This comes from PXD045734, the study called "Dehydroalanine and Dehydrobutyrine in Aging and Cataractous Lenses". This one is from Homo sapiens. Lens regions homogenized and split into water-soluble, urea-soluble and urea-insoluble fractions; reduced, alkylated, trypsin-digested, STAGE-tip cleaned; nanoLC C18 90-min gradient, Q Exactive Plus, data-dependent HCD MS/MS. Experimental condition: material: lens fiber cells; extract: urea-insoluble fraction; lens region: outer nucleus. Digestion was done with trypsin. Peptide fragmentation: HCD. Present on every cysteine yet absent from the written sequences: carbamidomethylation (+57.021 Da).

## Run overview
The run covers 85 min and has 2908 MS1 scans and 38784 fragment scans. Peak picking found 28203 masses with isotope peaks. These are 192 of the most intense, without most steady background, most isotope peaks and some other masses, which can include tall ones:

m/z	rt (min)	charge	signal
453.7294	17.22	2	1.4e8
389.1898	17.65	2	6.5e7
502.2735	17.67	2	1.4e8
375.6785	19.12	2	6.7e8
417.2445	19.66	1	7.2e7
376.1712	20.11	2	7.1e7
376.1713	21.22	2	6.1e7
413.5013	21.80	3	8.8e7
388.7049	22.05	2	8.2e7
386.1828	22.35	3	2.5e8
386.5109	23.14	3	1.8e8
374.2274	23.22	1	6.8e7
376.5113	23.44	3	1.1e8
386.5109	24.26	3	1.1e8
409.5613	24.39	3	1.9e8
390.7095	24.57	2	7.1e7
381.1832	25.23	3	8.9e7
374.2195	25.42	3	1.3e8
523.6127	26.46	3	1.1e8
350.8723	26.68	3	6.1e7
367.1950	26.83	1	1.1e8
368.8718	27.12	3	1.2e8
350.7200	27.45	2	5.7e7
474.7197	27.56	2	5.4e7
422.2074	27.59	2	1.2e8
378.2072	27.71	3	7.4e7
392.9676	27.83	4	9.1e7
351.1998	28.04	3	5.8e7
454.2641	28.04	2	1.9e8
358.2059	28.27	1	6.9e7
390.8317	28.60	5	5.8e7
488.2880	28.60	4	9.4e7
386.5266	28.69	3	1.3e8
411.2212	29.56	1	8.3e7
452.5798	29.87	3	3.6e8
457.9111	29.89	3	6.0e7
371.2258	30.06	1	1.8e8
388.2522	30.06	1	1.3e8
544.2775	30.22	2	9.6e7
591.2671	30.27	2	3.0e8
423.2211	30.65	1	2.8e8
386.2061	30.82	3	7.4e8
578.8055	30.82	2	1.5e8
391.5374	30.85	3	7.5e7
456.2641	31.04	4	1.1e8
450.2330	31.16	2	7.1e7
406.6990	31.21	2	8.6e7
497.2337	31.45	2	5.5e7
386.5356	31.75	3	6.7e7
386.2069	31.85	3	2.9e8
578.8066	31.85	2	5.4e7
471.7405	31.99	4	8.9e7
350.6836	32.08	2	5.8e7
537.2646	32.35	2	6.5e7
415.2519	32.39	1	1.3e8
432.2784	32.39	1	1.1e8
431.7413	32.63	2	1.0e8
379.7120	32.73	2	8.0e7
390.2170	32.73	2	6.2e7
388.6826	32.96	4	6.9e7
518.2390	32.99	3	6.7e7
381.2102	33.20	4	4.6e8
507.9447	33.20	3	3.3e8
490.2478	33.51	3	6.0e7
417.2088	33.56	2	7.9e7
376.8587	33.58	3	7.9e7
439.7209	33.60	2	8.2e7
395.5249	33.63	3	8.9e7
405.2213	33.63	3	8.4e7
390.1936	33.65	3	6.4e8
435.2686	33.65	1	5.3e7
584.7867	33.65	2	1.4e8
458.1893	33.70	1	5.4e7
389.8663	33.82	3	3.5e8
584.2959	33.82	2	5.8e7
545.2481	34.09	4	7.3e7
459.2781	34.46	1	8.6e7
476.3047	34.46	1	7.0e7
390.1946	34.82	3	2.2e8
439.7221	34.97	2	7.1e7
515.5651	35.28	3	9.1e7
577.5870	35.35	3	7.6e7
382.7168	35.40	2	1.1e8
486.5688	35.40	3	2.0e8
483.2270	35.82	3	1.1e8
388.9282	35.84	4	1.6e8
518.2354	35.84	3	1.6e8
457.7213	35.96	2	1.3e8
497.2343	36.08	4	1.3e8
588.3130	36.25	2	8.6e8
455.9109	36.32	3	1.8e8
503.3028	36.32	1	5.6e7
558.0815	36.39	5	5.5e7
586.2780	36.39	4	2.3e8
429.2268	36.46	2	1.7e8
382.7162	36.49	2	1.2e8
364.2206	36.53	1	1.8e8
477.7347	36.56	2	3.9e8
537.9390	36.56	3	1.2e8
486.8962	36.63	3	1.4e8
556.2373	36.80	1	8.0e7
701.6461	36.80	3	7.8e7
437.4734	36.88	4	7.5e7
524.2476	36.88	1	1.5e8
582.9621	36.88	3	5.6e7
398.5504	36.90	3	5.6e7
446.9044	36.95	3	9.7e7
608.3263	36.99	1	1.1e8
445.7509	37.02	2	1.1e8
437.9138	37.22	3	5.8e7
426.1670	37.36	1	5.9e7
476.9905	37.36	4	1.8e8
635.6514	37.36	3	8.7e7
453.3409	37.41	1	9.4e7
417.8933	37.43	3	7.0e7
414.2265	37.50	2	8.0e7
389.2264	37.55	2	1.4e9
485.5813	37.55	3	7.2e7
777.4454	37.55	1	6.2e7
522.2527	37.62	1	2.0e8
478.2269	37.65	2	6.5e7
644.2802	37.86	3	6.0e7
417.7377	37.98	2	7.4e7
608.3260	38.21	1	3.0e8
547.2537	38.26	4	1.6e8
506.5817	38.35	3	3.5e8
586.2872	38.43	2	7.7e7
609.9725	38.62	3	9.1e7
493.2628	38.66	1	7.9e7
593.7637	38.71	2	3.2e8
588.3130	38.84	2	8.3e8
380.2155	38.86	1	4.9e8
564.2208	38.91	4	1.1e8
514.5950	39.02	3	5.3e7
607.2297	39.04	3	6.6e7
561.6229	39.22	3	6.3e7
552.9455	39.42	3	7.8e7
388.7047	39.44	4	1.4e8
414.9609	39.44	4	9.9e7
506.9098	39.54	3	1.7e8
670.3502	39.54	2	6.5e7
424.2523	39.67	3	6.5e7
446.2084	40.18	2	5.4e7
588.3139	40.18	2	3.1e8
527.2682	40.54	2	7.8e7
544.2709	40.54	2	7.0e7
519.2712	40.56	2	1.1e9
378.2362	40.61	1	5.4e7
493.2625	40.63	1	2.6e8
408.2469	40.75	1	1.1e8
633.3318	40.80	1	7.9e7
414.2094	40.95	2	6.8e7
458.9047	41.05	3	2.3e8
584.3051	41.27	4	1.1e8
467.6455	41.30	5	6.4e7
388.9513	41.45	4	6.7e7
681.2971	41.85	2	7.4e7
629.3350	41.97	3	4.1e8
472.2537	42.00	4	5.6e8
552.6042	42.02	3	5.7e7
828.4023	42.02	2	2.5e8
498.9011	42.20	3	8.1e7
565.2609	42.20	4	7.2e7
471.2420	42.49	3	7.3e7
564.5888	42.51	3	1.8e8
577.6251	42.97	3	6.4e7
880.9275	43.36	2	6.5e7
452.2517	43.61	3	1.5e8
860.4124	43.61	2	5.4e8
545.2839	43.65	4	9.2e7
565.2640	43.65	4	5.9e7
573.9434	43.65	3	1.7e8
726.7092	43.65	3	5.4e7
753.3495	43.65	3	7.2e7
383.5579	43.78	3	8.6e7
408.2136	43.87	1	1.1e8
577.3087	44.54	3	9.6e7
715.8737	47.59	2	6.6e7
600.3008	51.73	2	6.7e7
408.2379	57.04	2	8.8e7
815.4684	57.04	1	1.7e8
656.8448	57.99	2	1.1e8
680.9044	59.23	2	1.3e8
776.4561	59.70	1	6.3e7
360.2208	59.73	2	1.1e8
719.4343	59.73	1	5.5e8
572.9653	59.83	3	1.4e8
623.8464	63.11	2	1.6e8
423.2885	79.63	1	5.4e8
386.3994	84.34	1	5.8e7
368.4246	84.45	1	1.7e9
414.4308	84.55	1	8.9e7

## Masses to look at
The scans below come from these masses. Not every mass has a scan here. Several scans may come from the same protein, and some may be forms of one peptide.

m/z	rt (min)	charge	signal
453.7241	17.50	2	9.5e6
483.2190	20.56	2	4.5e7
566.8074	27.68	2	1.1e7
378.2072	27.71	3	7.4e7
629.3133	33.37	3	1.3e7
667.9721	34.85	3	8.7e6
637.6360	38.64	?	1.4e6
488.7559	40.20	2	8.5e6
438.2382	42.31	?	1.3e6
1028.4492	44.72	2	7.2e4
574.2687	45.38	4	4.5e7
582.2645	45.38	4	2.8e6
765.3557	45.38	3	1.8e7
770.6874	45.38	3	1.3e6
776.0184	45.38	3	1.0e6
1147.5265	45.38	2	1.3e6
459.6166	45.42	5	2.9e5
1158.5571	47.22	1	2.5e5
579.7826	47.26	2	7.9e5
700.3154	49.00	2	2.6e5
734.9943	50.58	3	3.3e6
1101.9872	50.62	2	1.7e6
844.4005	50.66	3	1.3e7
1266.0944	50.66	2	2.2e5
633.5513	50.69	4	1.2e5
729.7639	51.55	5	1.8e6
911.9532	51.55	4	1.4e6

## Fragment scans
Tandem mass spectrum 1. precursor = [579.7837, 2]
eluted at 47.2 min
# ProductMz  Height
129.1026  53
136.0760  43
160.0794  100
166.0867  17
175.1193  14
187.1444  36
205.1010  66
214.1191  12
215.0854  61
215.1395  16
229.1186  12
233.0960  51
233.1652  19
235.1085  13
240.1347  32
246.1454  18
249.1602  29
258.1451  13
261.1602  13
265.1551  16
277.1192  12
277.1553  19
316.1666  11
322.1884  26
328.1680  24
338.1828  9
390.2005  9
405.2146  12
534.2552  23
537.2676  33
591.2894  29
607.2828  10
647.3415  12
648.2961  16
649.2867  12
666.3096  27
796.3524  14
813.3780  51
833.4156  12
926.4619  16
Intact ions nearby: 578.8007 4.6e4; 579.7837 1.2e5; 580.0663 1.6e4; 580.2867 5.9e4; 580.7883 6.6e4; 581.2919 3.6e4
Fragment matches: 166.0867: y1 +F, 537.2676: y4 +KEN, 666.3096: y5 +E, 813.3780: y6 +F, 926.4619: y7 +I, 233.0960: b2 +MT, 648.2961: y5-H2O, 649.2867: y5-NH3, 796.3524: y6-NH3, 215.0854: b2-H2O, 328.1680: b3-H2O, 205.1010: a2, 390.2005: int(IFE), 405.2146: int(FEK), 534.2552: int(FEKE)
Top hit: MTIFEKENF
Confidence in the match: confident

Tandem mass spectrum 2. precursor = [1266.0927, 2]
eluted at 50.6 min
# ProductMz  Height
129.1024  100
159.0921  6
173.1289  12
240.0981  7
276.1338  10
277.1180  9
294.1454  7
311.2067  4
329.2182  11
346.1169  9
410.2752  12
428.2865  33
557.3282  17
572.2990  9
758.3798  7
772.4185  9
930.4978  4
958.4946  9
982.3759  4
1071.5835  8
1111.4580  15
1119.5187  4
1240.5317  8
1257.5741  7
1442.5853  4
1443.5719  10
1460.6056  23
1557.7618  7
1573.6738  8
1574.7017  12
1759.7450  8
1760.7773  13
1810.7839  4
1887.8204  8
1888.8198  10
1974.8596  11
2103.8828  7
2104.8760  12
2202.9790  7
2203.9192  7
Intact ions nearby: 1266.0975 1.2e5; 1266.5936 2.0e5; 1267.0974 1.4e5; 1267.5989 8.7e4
Fragment matches: 294.1454: y2 +QF, 1111.4580: y9, 1460.6056: y12 +GYE, 1573.6738: y13 +I, 1759.7450: y14 +W, 1887.8204: y16 +GA, 1974.8596: y17 +S, 2103.8828: y18 +E, 2202.9790: y19 +V, 329.2182: b3 +SLK, 428.2865: b4 +V, 557.3282: b5 +E, 772.4185: b8 +SGA, 958.4946: b9 +W, 1071.5835: b10 +I, 1557.7618: b14, 1119.5187: b20(2+), 276.1338: y2-H2O, 277.1180: y2-NH3, 1442.5853: y12-H2O, 1443.5719: y12-NH3, 311.2067: b3-H2O, 410.2752: b4-H2O, 173.1289: a2, 930.4978: a9, 1257.5741: precursor-NH3(2+), 346.1169: int(CGQ), 159.0921: W immonium, 1888.8198: y16 13C, 2104.8760: y18 13C
Top hit: SLKVESGAWIGYEHTSFCGQQF
Confidence in the match: fairly confident

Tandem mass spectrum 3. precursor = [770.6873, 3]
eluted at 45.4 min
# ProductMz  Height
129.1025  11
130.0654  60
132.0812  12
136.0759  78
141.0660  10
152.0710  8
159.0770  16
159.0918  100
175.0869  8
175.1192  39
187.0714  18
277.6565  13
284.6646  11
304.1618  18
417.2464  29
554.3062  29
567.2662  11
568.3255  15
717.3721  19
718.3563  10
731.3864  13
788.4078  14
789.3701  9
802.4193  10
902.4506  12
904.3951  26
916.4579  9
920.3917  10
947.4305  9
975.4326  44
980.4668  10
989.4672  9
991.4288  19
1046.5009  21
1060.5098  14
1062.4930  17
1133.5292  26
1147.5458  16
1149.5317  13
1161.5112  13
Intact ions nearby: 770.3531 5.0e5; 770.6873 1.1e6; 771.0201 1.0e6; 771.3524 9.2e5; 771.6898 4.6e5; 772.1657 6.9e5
Fragment matches: 175.1192: y1 +R, 304.1618: y2 +E, 417.2464: y3 +I, 554.3062: y4 +H, 277.6565: y4(2+), 717.3721: y5 +Y, 788.4078: y6 +A, 902.4506: y7 +N, 1046.5009: y9 +GS, 1133.5292: y10 +S, 567.2662: y10(2+), 1062.4930: y17(2+), 187.0714: b2 +GE, 789.3701: b6, 904.3951: b7 +D, 975.4326: b8 +A, 159.0770: a2, 136.0759: Y immonium, 159.0918: W immonium
Top hit: GEYPRWDAW[+15.9949]SGSNAYHIER
Confidence in the match: tentative

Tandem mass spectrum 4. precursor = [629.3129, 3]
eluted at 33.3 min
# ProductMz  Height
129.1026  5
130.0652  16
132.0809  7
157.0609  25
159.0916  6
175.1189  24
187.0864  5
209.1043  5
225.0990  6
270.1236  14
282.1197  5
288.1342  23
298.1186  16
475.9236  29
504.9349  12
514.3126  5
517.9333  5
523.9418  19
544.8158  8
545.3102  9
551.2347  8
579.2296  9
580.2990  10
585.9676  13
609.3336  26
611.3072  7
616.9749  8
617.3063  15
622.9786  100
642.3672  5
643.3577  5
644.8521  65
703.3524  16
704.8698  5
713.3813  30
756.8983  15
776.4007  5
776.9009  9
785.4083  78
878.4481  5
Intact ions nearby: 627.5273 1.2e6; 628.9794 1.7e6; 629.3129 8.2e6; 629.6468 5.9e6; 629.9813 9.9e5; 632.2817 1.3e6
Fragment matches: 175.1189: y1 +R, 544.8158: y9(2+), 609.3336: y10(2+) +Q[+0.9840], 644.8521: y11(2+) +A, 713.3813: y12(2+) +H, 756.8983: y13(2+) +S, 504.9349: y13(3+), 785.4083: y14(2+) +G, 523.9418: y14(3+), 878.4481: y15(2+) +W, 585.9676: y15(3+), 514.3126: y4-NH3, 642.3672: y5-NH3, 704.8698: y12-NH3(2+), 776.4007: y14-H2O(2+), 776.9009: y14-NH3(2+), 298.1186: b2-H2O, 579.2296: b5-H2O, 288.1342: a2, 622.9786: precursor-H2O(3+), 209.1043: int(HA), 225.0990: int(SH), 282.1197: int(GSH), 159.0916: W immonium
Top hit: EWGSHAQ[+0.9840]TSQIQSIRR at M+1
Confidence in the match: tentative
Other contenders: EWGSHAQTSQIQ[+0.9840]SIRR at M+1 [doubtful]

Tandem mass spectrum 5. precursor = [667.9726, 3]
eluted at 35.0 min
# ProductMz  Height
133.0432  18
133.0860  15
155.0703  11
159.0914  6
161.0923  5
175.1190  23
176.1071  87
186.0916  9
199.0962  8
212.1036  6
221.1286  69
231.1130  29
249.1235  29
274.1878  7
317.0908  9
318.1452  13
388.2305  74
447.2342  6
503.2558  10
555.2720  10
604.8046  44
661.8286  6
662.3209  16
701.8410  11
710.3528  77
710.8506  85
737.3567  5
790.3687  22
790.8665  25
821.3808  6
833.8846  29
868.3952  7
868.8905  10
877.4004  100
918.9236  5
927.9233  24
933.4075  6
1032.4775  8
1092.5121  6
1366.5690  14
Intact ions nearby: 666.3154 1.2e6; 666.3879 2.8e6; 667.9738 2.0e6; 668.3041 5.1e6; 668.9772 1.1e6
Fragment matches: 175.1190: y1 +R, 274.1878: y2 +V, 388.2305: y3 +N, 503.2558: y4 +D, 737.3567: y6 +SF, 447.2342: y7(2+) +R, 555.2720: y9(2+) +SE, 604.8046: y10(2+) +V, 661.8286: y11(2+) +N, 710.3528: y12(2+) +P, 790.3687: y13(2+) +C, 833.8846: y14(2+) +S, 877.4004: y15(2+) +S, 927.9233: y16(2+) +T, 249.1235: b2 +FT, 1092.5121: y9-NH3, 701.8410: y12-NH3(2+), 868.3952: y15-H2O(2+), 868.8905: y15-NH3(2+), 918.9236: y16-H2O(2+), 231.1130: b2-H2O, 318.1452: b3-H2O, 221.1286: a2, 212.1036: int(PN), 133.0432: C(cam) immonium, 710.8506: y12(2+) 13C, 790.8665: y13(2+) 13C
Top hit: FTSSCPNVSERSFDNVR
Confidence in the match: confident

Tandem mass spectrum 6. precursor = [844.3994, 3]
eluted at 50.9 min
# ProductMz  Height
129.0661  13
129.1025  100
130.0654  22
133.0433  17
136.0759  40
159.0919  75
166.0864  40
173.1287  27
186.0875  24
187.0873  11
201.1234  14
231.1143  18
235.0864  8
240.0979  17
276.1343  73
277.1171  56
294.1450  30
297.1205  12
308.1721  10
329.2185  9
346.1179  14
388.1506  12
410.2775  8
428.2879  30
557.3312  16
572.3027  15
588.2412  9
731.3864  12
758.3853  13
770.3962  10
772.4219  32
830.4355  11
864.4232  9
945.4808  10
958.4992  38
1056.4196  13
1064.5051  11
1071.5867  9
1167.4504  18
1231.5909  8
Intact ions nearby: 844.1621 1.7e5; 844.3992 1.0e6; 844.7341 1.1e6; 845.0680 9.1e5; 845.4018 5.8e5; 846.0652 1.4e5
The same neutral mass as scan 2, in a different charge state and at about the same time. The peaks in common include scan 2's b3, b4, b5, b8, b9, b10 and y2.
Fragment matches: 166.0864: y1 +F, 294.1450: y2 +Q, 201.1234: b2 +SL, 329.2185: b3 +K, 428.2879: b4 +V, 557.3312: b5 +E, 772.4219: b8 +SGA, 958.4992: b9 +W, 1071.5867: b10 +I, 276.1343: y2-H2O, 277.1171: y2-NH3, 410.2775: b4-H2O, 864.4232: b16-H2O(2+), 173.1287: a2, 129.0661: int(GA), 186.0875: int(GQ), 346.1179: int(CGQ), 133.0433: C(cam) immonium, 136.0759: Y immonium, 159.0919: W immonium
Top hit: SLKVESGAWIGYEHTSFCGQQF
Confidence in the match: fairly confident

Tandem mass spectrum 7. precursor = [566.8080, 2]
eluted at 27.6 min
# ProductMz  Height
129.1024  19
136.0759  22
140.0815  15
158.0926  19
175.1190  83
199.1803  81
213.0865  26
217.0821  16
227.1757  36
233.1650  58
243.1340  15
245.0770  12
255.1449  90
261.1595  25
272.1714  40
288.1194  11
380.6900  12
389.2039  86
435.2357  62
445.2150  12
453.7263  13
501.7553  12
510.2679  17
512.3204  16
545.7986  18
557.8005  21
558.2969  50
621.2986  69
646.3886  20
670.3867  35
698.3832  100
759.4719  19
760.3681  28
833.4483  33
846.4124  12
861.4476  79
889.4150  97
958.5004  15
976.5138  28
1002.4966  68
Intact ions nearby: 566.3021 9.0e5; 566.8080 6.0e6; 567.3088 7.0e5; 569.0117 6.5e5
Fragment matches: 175.1190: y1 +R, 272.1714: y2 +P, 435.2357: y3 +Y, 621.2986: y5 +GE, 389.2039: y6(2+) +R, 453.7263: y7(2+) +E, 510.2679: y8(2+) +L, 227.1757: b2 +IL, 512.3204: b4 +ER, 698.3832: b6 +GE, 861.4476: b7 +Y, 958.5004: b8 +P, 158.0926: y1-NH3, 255.1449: y2-NH3, 760.3681: y6-NH3, 380.6900: y6-NH3(2+), 889.4150: y7-NH3, 445.2150: y7-NH3(2+), 1002.4966: y8-NH3, 501.7553: y8-NH3(2+), 199.1803: a2, 670.3867: a6, 833.4483: a7, 557.8005: precursor-H2O(2+), 558.2969: precursor-NH3(2+), 243.1340: int(LE), 136.0759: Y immonium
Top hit: ILERGEYPR
Confidence in the match: confident

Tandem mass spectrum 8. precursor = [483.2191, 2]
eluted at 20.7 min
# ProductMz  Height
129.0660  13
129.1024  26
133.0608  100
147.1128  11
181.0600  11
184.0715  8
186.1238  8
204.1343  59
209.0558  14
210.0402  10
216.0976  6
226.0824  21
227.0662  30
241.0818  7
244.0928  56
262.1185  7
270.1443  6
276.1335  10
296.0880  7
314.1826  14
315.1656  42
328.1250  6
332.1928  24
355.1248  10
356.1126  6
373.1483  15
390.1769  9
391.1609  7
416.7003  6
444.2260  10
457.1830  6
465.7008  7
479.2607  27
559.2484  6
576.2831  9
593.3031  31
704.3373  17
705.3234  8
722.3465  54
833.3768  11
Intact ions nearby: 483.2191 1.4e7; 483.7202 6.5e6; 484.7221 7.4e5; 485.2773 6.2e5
Fragment matches: 147.1128: y1 +K, 204.1343: y2 +G, 332.1928: y3 +Q, 479.2607: y4 +F, 593.3031: y5 +N, 722.3465: y6 +E, 244.0928: b2 +DQ, 129.1024: y1-H2O, 186.1238: y2-H2O, 314.1826: y3-H2O, 315.1656: y3-NH3, 576.2831: y5-NH3, 704.3373: y6-H2O, 705.3234: y6-NH3, 833.3768: y7-NH3, 416.7003: y7-H2O(2+), 226.0824: b2-H2O, 227.0662: b2-NH3, 355.1248: b3-H2O, 356.1126: b3-NH3, 216.0976: a2, 262.1185: int(NF), 276.1335: int(FQ), 373.1483: int(ENF-H2O), 390.1769: int(NFQ), 391.1609: int(ENF)
Top hit: DQENFQGK
Confidence in the match: confident

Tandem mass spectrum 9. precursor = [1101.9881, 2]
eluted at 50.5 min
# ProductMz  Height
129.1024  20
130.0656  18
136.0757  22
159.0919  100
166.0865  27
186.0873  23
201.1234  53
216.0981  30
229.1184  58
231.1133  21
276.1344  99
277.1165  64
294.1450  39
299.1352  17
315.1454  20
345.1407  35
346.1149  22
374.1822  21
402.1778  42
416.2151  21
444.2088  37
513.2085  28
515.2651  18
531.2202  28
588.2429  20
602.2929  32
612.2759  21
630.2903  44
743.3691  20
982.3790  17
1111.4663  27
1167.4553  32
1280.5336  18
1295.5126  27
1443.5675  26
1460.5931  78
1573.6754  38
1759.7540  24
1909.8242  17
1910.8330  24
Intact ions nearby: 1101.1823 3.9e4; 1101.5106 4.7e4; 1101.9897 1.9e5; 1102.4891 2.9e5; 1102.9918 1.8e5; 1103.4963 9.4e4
Compared with scan 2, this peptide measures about 328.21 Da lighter. The peaks in common include scan 2's y2, y9, y12, y13 and y14. Moved by the same mass: that scan's b5 to 229.1184 (b2 here), b8 to 444.2088 (b5 here), b9 to 630.2903 (b6 here), b10 to 743.3691 (b7 here).
Fragment matches: 166.0865: y1 +F, 294.1450: y2 +Q, 1111.4663: y9, 1460.5931: y12 +GYE, 1573.6754: y13 +I, 1759.7540: y14 +W, 229.1184: b2 +VE, 444.2088: b5 +SGA, 630.2903: b6 +W, 743.3691: b7 +I, 1909.8242: b17, 276.1344: y2-H2O, 277.1165: y2-NH3, 1443.5675: y12-NH3, 612.2759: b6-H2O, 201.1234: a2, 416.2151: a5, 602.2929: a6, 186.0873: int(GQ), 216.0981: int(SGA), 315.1454: int(GAW), 345.1407: int(ESGA), 402.1778: int(SGAW), 531.2202: int(YEHT), 136.0757: Y immonium, 159.0919: W immonium, 1910.8330: b17 13C
Top hit: VESGAWIGYEHTSFCGQQF
Confidence in the match: fairly confident

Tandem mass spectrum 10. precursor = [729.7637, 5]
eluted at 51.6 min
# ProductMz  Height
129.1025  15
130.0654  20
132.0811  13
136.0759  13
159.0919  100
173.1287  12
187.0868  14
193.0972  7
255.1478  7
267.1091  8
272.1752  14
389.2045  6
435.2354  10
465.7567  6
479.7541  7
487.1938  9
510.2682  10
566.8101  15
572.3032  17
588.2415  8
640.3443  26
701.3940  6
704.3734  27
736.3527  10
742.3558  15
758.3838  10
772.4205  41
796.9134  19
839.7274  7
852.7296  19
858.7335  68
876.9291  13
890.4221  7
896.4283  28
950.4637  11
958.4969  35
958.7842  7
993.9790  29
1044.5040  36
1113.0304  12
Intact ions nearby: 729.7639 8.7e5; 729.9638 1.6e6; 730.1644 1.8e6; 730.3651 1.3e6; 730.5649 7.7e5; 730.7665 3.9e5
Relative to scan 7, the neutral mass is about 2512.18 Da heavier. Shared peaks include that scan's y2, y3, y6(2+) and y8(2+).
Fragment matches: 272.1752: y2 +PR, 435.2354: y3 +Y, 389.2045: y6(2+) +RGE, 510.2682: y8(2+) +LE, 566.8101: y9(2+) +I, 640.3443: y10(2+) +F, 704.3734: y11(2+) +Q, 796.9134: y13(2+) +GQ, 876.9291: y14(2+) +C, 950.4637: y15(2+) +F, 993.9790: y16(2+) +S, 1044.5040: y17(2+) +T, 1113.0304: y18(2+) +H, 742.3558: y18(3+), 839.7274: y20(3+) +YE, 858.7335: y21(3+) +G, 896.4283: y22(3+) +I, 772.4205: b8, 958.4969: b9 +W, 479.7541: b9(2+), 255.1478: y2-NH3, 173.1287: a2, 267.1091: int(EH), 487.1938: int(GYEH), 136.0759: Y immonium, 159.0919: W immonium
Top hit: SLKVESGAWIGYEHTSFCGQQFILERGEYPR
Confidence in the match: confident

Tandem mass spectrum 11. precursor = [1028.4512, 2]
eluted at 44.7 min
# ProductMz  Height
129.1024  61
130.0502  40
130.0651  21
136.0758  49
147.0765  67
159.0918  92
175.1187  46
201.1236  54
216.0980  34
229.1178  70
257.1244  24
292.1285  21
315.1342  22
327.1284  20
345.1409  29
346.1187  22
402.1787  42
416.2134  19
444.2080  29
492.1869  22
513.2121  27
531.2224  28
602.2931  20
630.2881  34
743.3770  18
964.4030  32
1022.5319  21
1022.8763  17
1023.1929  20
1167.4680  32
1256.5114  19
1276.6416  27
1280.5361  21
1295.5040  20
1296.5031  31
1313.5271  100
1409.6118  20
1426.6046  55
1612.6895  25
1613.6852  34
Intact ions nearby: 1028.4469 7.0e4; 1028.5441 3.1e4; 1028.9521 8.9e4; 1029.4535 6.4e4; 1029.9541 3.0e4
Relative to scan 9, the neutral mass is about 147.07 Da lighter. The peaks in common include scan 9's b2, b5, b6 and b7. Moved by the same mass: scan 9's y2 to 147.0765 (y1 here), y9 to 964.4030 (y8 here), y12 to 1313.5271 (y11 here), y13 to 1426.6046 (y12 here), y14 to 1612.6895 (y13 here).
Fragment matches: 147.0765: y1 +Q, 492.1869: y4 +CGQ, 964.4030: y8, 1256.5114: y10 +YE, 1313.5271: y11 +G, 1426.6046: y12 +I, 1612.6895: y13 +W, 229.1178: b2 +VE, 444.2080: b5 +SGA, 630.2881: b6 +W, 743.3770: b7 +I, 130.0502: y1-NH3, 257.1244: y2-H2O, 315.1342: y3-NH3, 1295.5040: y11-H2O, 1296.5031: y11-NH3, 201.1236: a2, 416.2134: a5, 602.2931: a6, 216.0980: int(SGA), 345.1409: int(ESGA), 346.1187: int(CGQ), 402.1787: int(SGAW), 531.2224: int(YEHT), 136.0758: Y immonium, 159.0918: W immonium, 1613.6852: y13 13C
Top hit: VESGAWIGYEHTSFCGQQ
Confidence in the match: fairly confident

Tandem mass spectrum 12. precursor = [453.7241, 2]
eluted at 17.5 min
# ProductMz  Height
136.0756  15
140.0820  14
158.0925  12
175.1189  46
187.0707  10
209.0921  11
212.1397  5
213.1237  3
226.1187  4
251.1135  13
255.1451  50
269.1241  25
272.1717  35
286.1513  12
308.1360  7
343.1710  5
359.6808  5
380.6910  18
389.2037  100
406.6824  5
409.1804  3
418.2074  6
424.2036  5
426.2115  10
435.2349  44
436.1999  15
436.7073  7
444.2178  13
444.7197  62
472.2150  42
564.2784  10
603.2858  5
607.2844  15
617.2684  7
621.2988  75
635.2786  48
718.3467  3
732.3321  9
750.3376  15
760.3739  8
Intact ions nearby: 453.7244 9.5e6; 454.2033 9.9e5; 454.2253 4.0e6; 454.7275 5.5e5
Compared with scan 7, this peptide measures about 226.17 Da lighter. The peaks in common include that scan's y1, y2, y3, y5 and y6(2+). Moved by the same mass: scan 7's b4 to 286.1513 (b2 here), b6 to 472.2150 (b4 here), b7 to 635.2786 (b5 here), b8 to 732.3321 (b6 here).
Fragment matches: 175.1189: y1 +R, 272.1717: y2 +P, 435.2349: y3 +Y, 564.2784: y4 +E, 621.2988: y5 +G, 389.2037: y6(2+) +R, 286.1513: b2 +ER, 343.1710: b3 +G, 472.2150: b4 +E, 635.2786: b5 +Y, 732.3321: b6 +P, 158.0925: y1-NH3, 255.1451: y2-NH3, 418.2074: y3-NH3, 603.2858: y5-H2O, 760.3739: y6-NH3, 380.6910: y6-NH3(2+), 269.1241: b2-NH3, 617.2684: b5-H2O, 444.2178: a4, 607.2844: a5, 444.7197: precursor-H2O(2+), 187.0707: int(GE), 136.0756: Y immonium
Top hit: ERGEYPR
Confidence in the match: confident

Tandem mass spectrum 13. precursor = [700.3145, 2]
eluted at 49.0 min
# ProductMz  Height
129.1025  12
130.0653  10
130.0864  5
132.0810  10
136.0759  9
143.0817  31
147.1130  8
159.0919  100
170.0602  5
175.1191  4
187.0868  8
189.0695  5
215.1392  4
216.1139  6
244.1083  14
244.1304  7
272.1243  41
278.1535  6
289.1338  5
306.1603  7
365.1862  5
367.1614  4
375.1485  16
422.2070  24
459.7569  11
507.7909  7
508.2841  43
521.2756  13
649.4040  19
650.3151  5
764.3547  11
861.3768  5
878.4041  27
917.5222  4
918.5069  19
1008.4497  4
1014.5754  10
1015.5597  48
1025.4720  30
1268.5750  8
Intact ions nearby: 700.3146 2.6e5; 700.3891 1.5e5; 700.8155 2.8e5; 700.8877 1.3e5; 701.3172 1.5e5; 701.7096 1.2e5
Fragment matches: 147.1130: y1 +K, 278.1535: y2 +M, 365.1862: y3 +S, 422.2070: y4 +G, 521.2756: y5 +V, 650.3151: y6 +E, 764.3547: y7 +N, 878.4041: y8 +N, 1025.4720: y9 +F, 1268.5750: y11 +GW, 189.0695: b2 +MG, 375.1485: b3 +W, 129.1025: y1-H2O, 130.0864: y1-NH3, 861.3768: y8-NH3, 1008.4497: y9-NH3, 216.1139: int(GW-CO), 244.1083: int(GW), 244.1304: int(VGS), 159.0919: W immonium
Top hit: MGWFNNEVGSMK
Confidence in the match: confident

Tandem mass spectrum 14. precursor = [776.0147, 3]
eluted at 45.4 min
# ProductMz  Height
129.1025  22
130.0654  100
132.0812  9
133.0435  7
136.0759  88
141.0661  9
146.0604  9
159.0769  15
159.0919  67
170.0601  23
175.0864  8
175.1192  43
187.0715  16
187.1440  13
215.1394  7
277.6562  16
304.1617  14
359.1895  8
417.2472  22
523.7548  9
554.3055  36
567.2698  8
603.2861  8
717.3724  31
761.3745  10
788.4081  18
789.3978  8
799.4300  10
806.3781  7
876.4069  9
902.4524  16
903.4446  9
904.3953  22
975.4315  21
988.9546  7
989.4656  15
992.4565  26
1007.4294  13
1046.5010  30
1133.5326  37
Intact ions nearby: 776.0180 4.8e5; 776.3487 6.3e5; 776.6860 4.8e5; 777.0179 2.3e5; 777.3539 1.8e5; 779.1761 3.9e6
Fragment matches: 175.1192: y1 +R, 304.1617: y2 +E, 417.2472: y3 +I, 554.3055: y4 +H, 277.6562: y4(2+), 717.3724: y5 +Y, 359.1895: y5(2+), 788.4081: y6 +A, 902.4524: y7 +N, 1046.5010: y9 +GS, 523.7548: y9(2+), 1133.5326: y10 +S, 567.2698: y10(2+), 988.9546: y16(2+), 187.0715: b2 +GE, 603.2861: b5 +YPR, 904.3953: b7 +WD, 975.4315: b8 +A, 159.0769: a2, 876.4069: a7, 136.0759: Y immonium, 159.0919: W immonium
Top hit: GEYPRWDAW[+31.9898]SGSNAYHIER
Confidence in the match: fairly confident

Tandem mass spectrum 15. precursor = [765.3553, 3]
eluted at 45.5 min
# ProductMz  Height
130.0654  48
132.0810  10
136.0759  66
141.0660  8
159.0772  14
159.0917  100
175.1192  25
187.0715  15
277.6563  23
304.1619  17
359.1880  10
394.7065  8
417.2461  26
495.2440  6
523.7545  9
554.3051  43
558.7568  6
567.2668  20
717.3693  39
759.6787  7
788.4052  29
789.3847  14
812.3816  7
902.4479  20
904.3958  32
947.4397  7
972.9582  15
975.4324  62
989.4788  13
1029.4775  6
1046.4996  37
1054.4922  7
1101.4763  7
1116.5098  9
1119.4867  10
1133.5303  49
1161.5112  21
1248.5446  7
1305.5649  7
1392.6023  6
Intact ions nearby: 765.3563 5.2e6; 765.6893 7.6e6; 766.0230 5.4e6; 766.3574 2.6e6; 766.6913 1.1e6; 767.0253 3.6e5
Compared with scan 14, this peptide measures about 31.98 Da lighter. Recurring here: that scan's y5, y5(2+), y6, y7, y9, y9(2+), y10 and y10(2+). Shifted by that mass, divided by the ion's charge: that scan's y16(2+) to 972.9582.
Fragment matches: 175.1192: y1 +R, 304.1619: y2 +E, 417.2461: y3 +I, 554.3051: y4 +H, 277.6563: y4(2+), 717.3693: y5 +Y, 359.1880: y5(2+), 788.4052: y6 +A, 394.7065: y6(2+), 902.4479: y7 +N, 989.4788: y8 +S, 495.2440: y8(2+), 1046.4996: y9 +G, 523.7545: y9(2+), 1133.5303: y10 +S, 567.2668: y10(2+), 972.9582: y16(2+), 1054.4922: y17(2+) +Y, 187.0715: b2 +GE, 904.3958: b7, 975.4324: b8 +A, 1161.5112: b9 +W, 1248.5446: b10 +S, 1305.5649: b11 +G, 1392.6023: b12 +S, 1029.4775: y9-NH3, 1116.5098: y10-NH3, 558.7568: y10-NH3(2+), 159.0772: a2, 947.4397: a8, 759.6787: precursor-NH3(3+), 812.3816: int(PRWDAW), 136.0759: Y immonium, 159.0917: W immonium
Top hit: GEYPRWDAWSGSNAYHIER
Confidence in the match: confident

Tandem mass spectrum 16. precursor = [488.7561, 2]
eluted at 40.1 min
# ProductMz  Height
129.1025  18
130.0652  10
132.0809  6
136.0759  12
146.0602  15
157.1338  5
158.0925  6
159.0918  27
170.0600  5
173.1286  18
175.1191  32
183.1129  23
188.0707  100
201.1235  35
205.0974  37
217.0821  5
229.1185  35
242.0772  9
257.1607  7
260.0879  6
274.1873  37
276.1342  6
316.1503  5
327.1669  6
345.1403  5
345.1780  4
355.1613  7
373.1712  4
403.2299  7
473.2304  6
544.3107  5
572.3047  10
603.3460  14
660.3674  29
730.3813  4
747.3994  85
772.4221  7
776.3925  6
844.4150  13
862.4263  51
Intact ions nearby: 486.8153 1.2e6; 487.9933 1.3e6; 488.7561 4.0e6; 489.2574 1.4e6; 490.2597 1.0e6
Fragment matches: 205.0974: y1 +W, 276.1342: y2 +A, 776.3925: y7, 201.1235: b2 +SL, 772.4221: b8, 183.1129: b2-H2O, 173.1286: a2, 316.1503: int(VES), 345.1403: int(ESGA), 373.1712: int(VESG), 159.0918: W immonium
Top hit: SLKVESGAW
Confidence in the match: tentative

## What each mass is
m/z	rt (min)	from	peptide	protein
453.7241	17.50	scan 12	ERGEYPR	CRYBA1
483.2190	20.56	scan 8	DQENFQGK	CRYBA1
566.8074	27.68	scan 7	ILERGEYPR	CRYBA1
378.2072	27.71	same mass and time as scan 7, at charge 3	ILERGEYPR	CRYBA1
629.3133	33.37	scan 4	EWGSHAQ[+0.9840]TSQIQSIRR at M+1 (only a guess)	CRYBA1, if the peptide is right
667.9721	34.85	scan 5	FTSSCPNVSERSFDNVR	CRYBA1
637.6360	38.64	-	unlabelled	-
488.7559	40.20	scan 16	SLKVESGAW (uncertain)	CRYBA1, if the peptide is right
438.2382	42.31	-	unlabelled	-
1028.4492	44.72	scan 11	VESGAWIGYEHTSFCGQQ	CRYBA1
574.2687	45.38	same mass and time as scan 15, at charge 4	GEYPRWDAWSGSNAYHIER	CRYBA1
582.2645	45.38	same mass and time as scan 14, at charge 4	GEYPRWDAW[+31.9898]SGSNAYHIER	CRYBA1
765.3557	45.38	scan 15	GEYPRWDAWSGSNAYHIER	CRYBA1
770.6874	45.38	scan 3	GEYPRWDAW[+15.9949]SGSNAYHIER (uncertain)	CRYBA1, if the peptide is right
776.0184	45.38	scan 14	GEYPRWDAW[+31.9898]SGSNAYHIER	CRYBA1
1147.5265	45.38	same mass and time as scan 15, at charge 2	GEYPRWDAWSGSNAYHIER	CRYBA1
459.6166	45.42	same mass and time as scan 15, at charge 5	GEYPRWDAWSGSNAYHIER	CRYBA1
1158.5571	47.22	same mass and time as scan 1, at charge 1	MTIFEKENF	CRYBA1
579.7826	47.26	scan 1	MTIFEKENF	CRYBA1
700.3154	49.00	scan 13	MGWFNNEVGSMK	CRYBA1
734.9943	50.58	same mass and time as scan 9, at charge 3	VESGAWIGYEHTSFCGQQF	CRYBA1
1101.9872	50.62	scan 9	VESGAWIGYEHTSFCGQQF	CRYBA1
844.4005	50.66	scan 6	SLKVESGAWIGYEHTSFCGQQF	CRYBA1
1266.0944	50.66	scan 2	SLKVESGAWIGYEHTSFCGQQF	CRYBA1
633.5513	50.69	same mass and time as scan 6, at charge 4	SLKVESGAWIGYEHTSFCGQQF	CRYBA1
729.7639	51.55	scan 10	SLKVESGAWIGYEHTSFCGQQFILERGEYPR	CRYBA1
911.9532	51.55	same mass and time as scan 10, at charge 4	SLKVESGAWIGYEHTSFCGQQFILERGEYPR	CRYBA1

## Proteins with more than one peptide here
- Scans 1, 2, 5, 6, 7, 8, 9, 10, 11, 12, 13, 14 and 15: 11 peptides of Beta-crystallin A3 (CRYBA1, P05813). These scans cover residues 37-44, 48-109, 126-134 and 151-162 of its 215 residues. Scans 3, 4 and 16 may belong here too.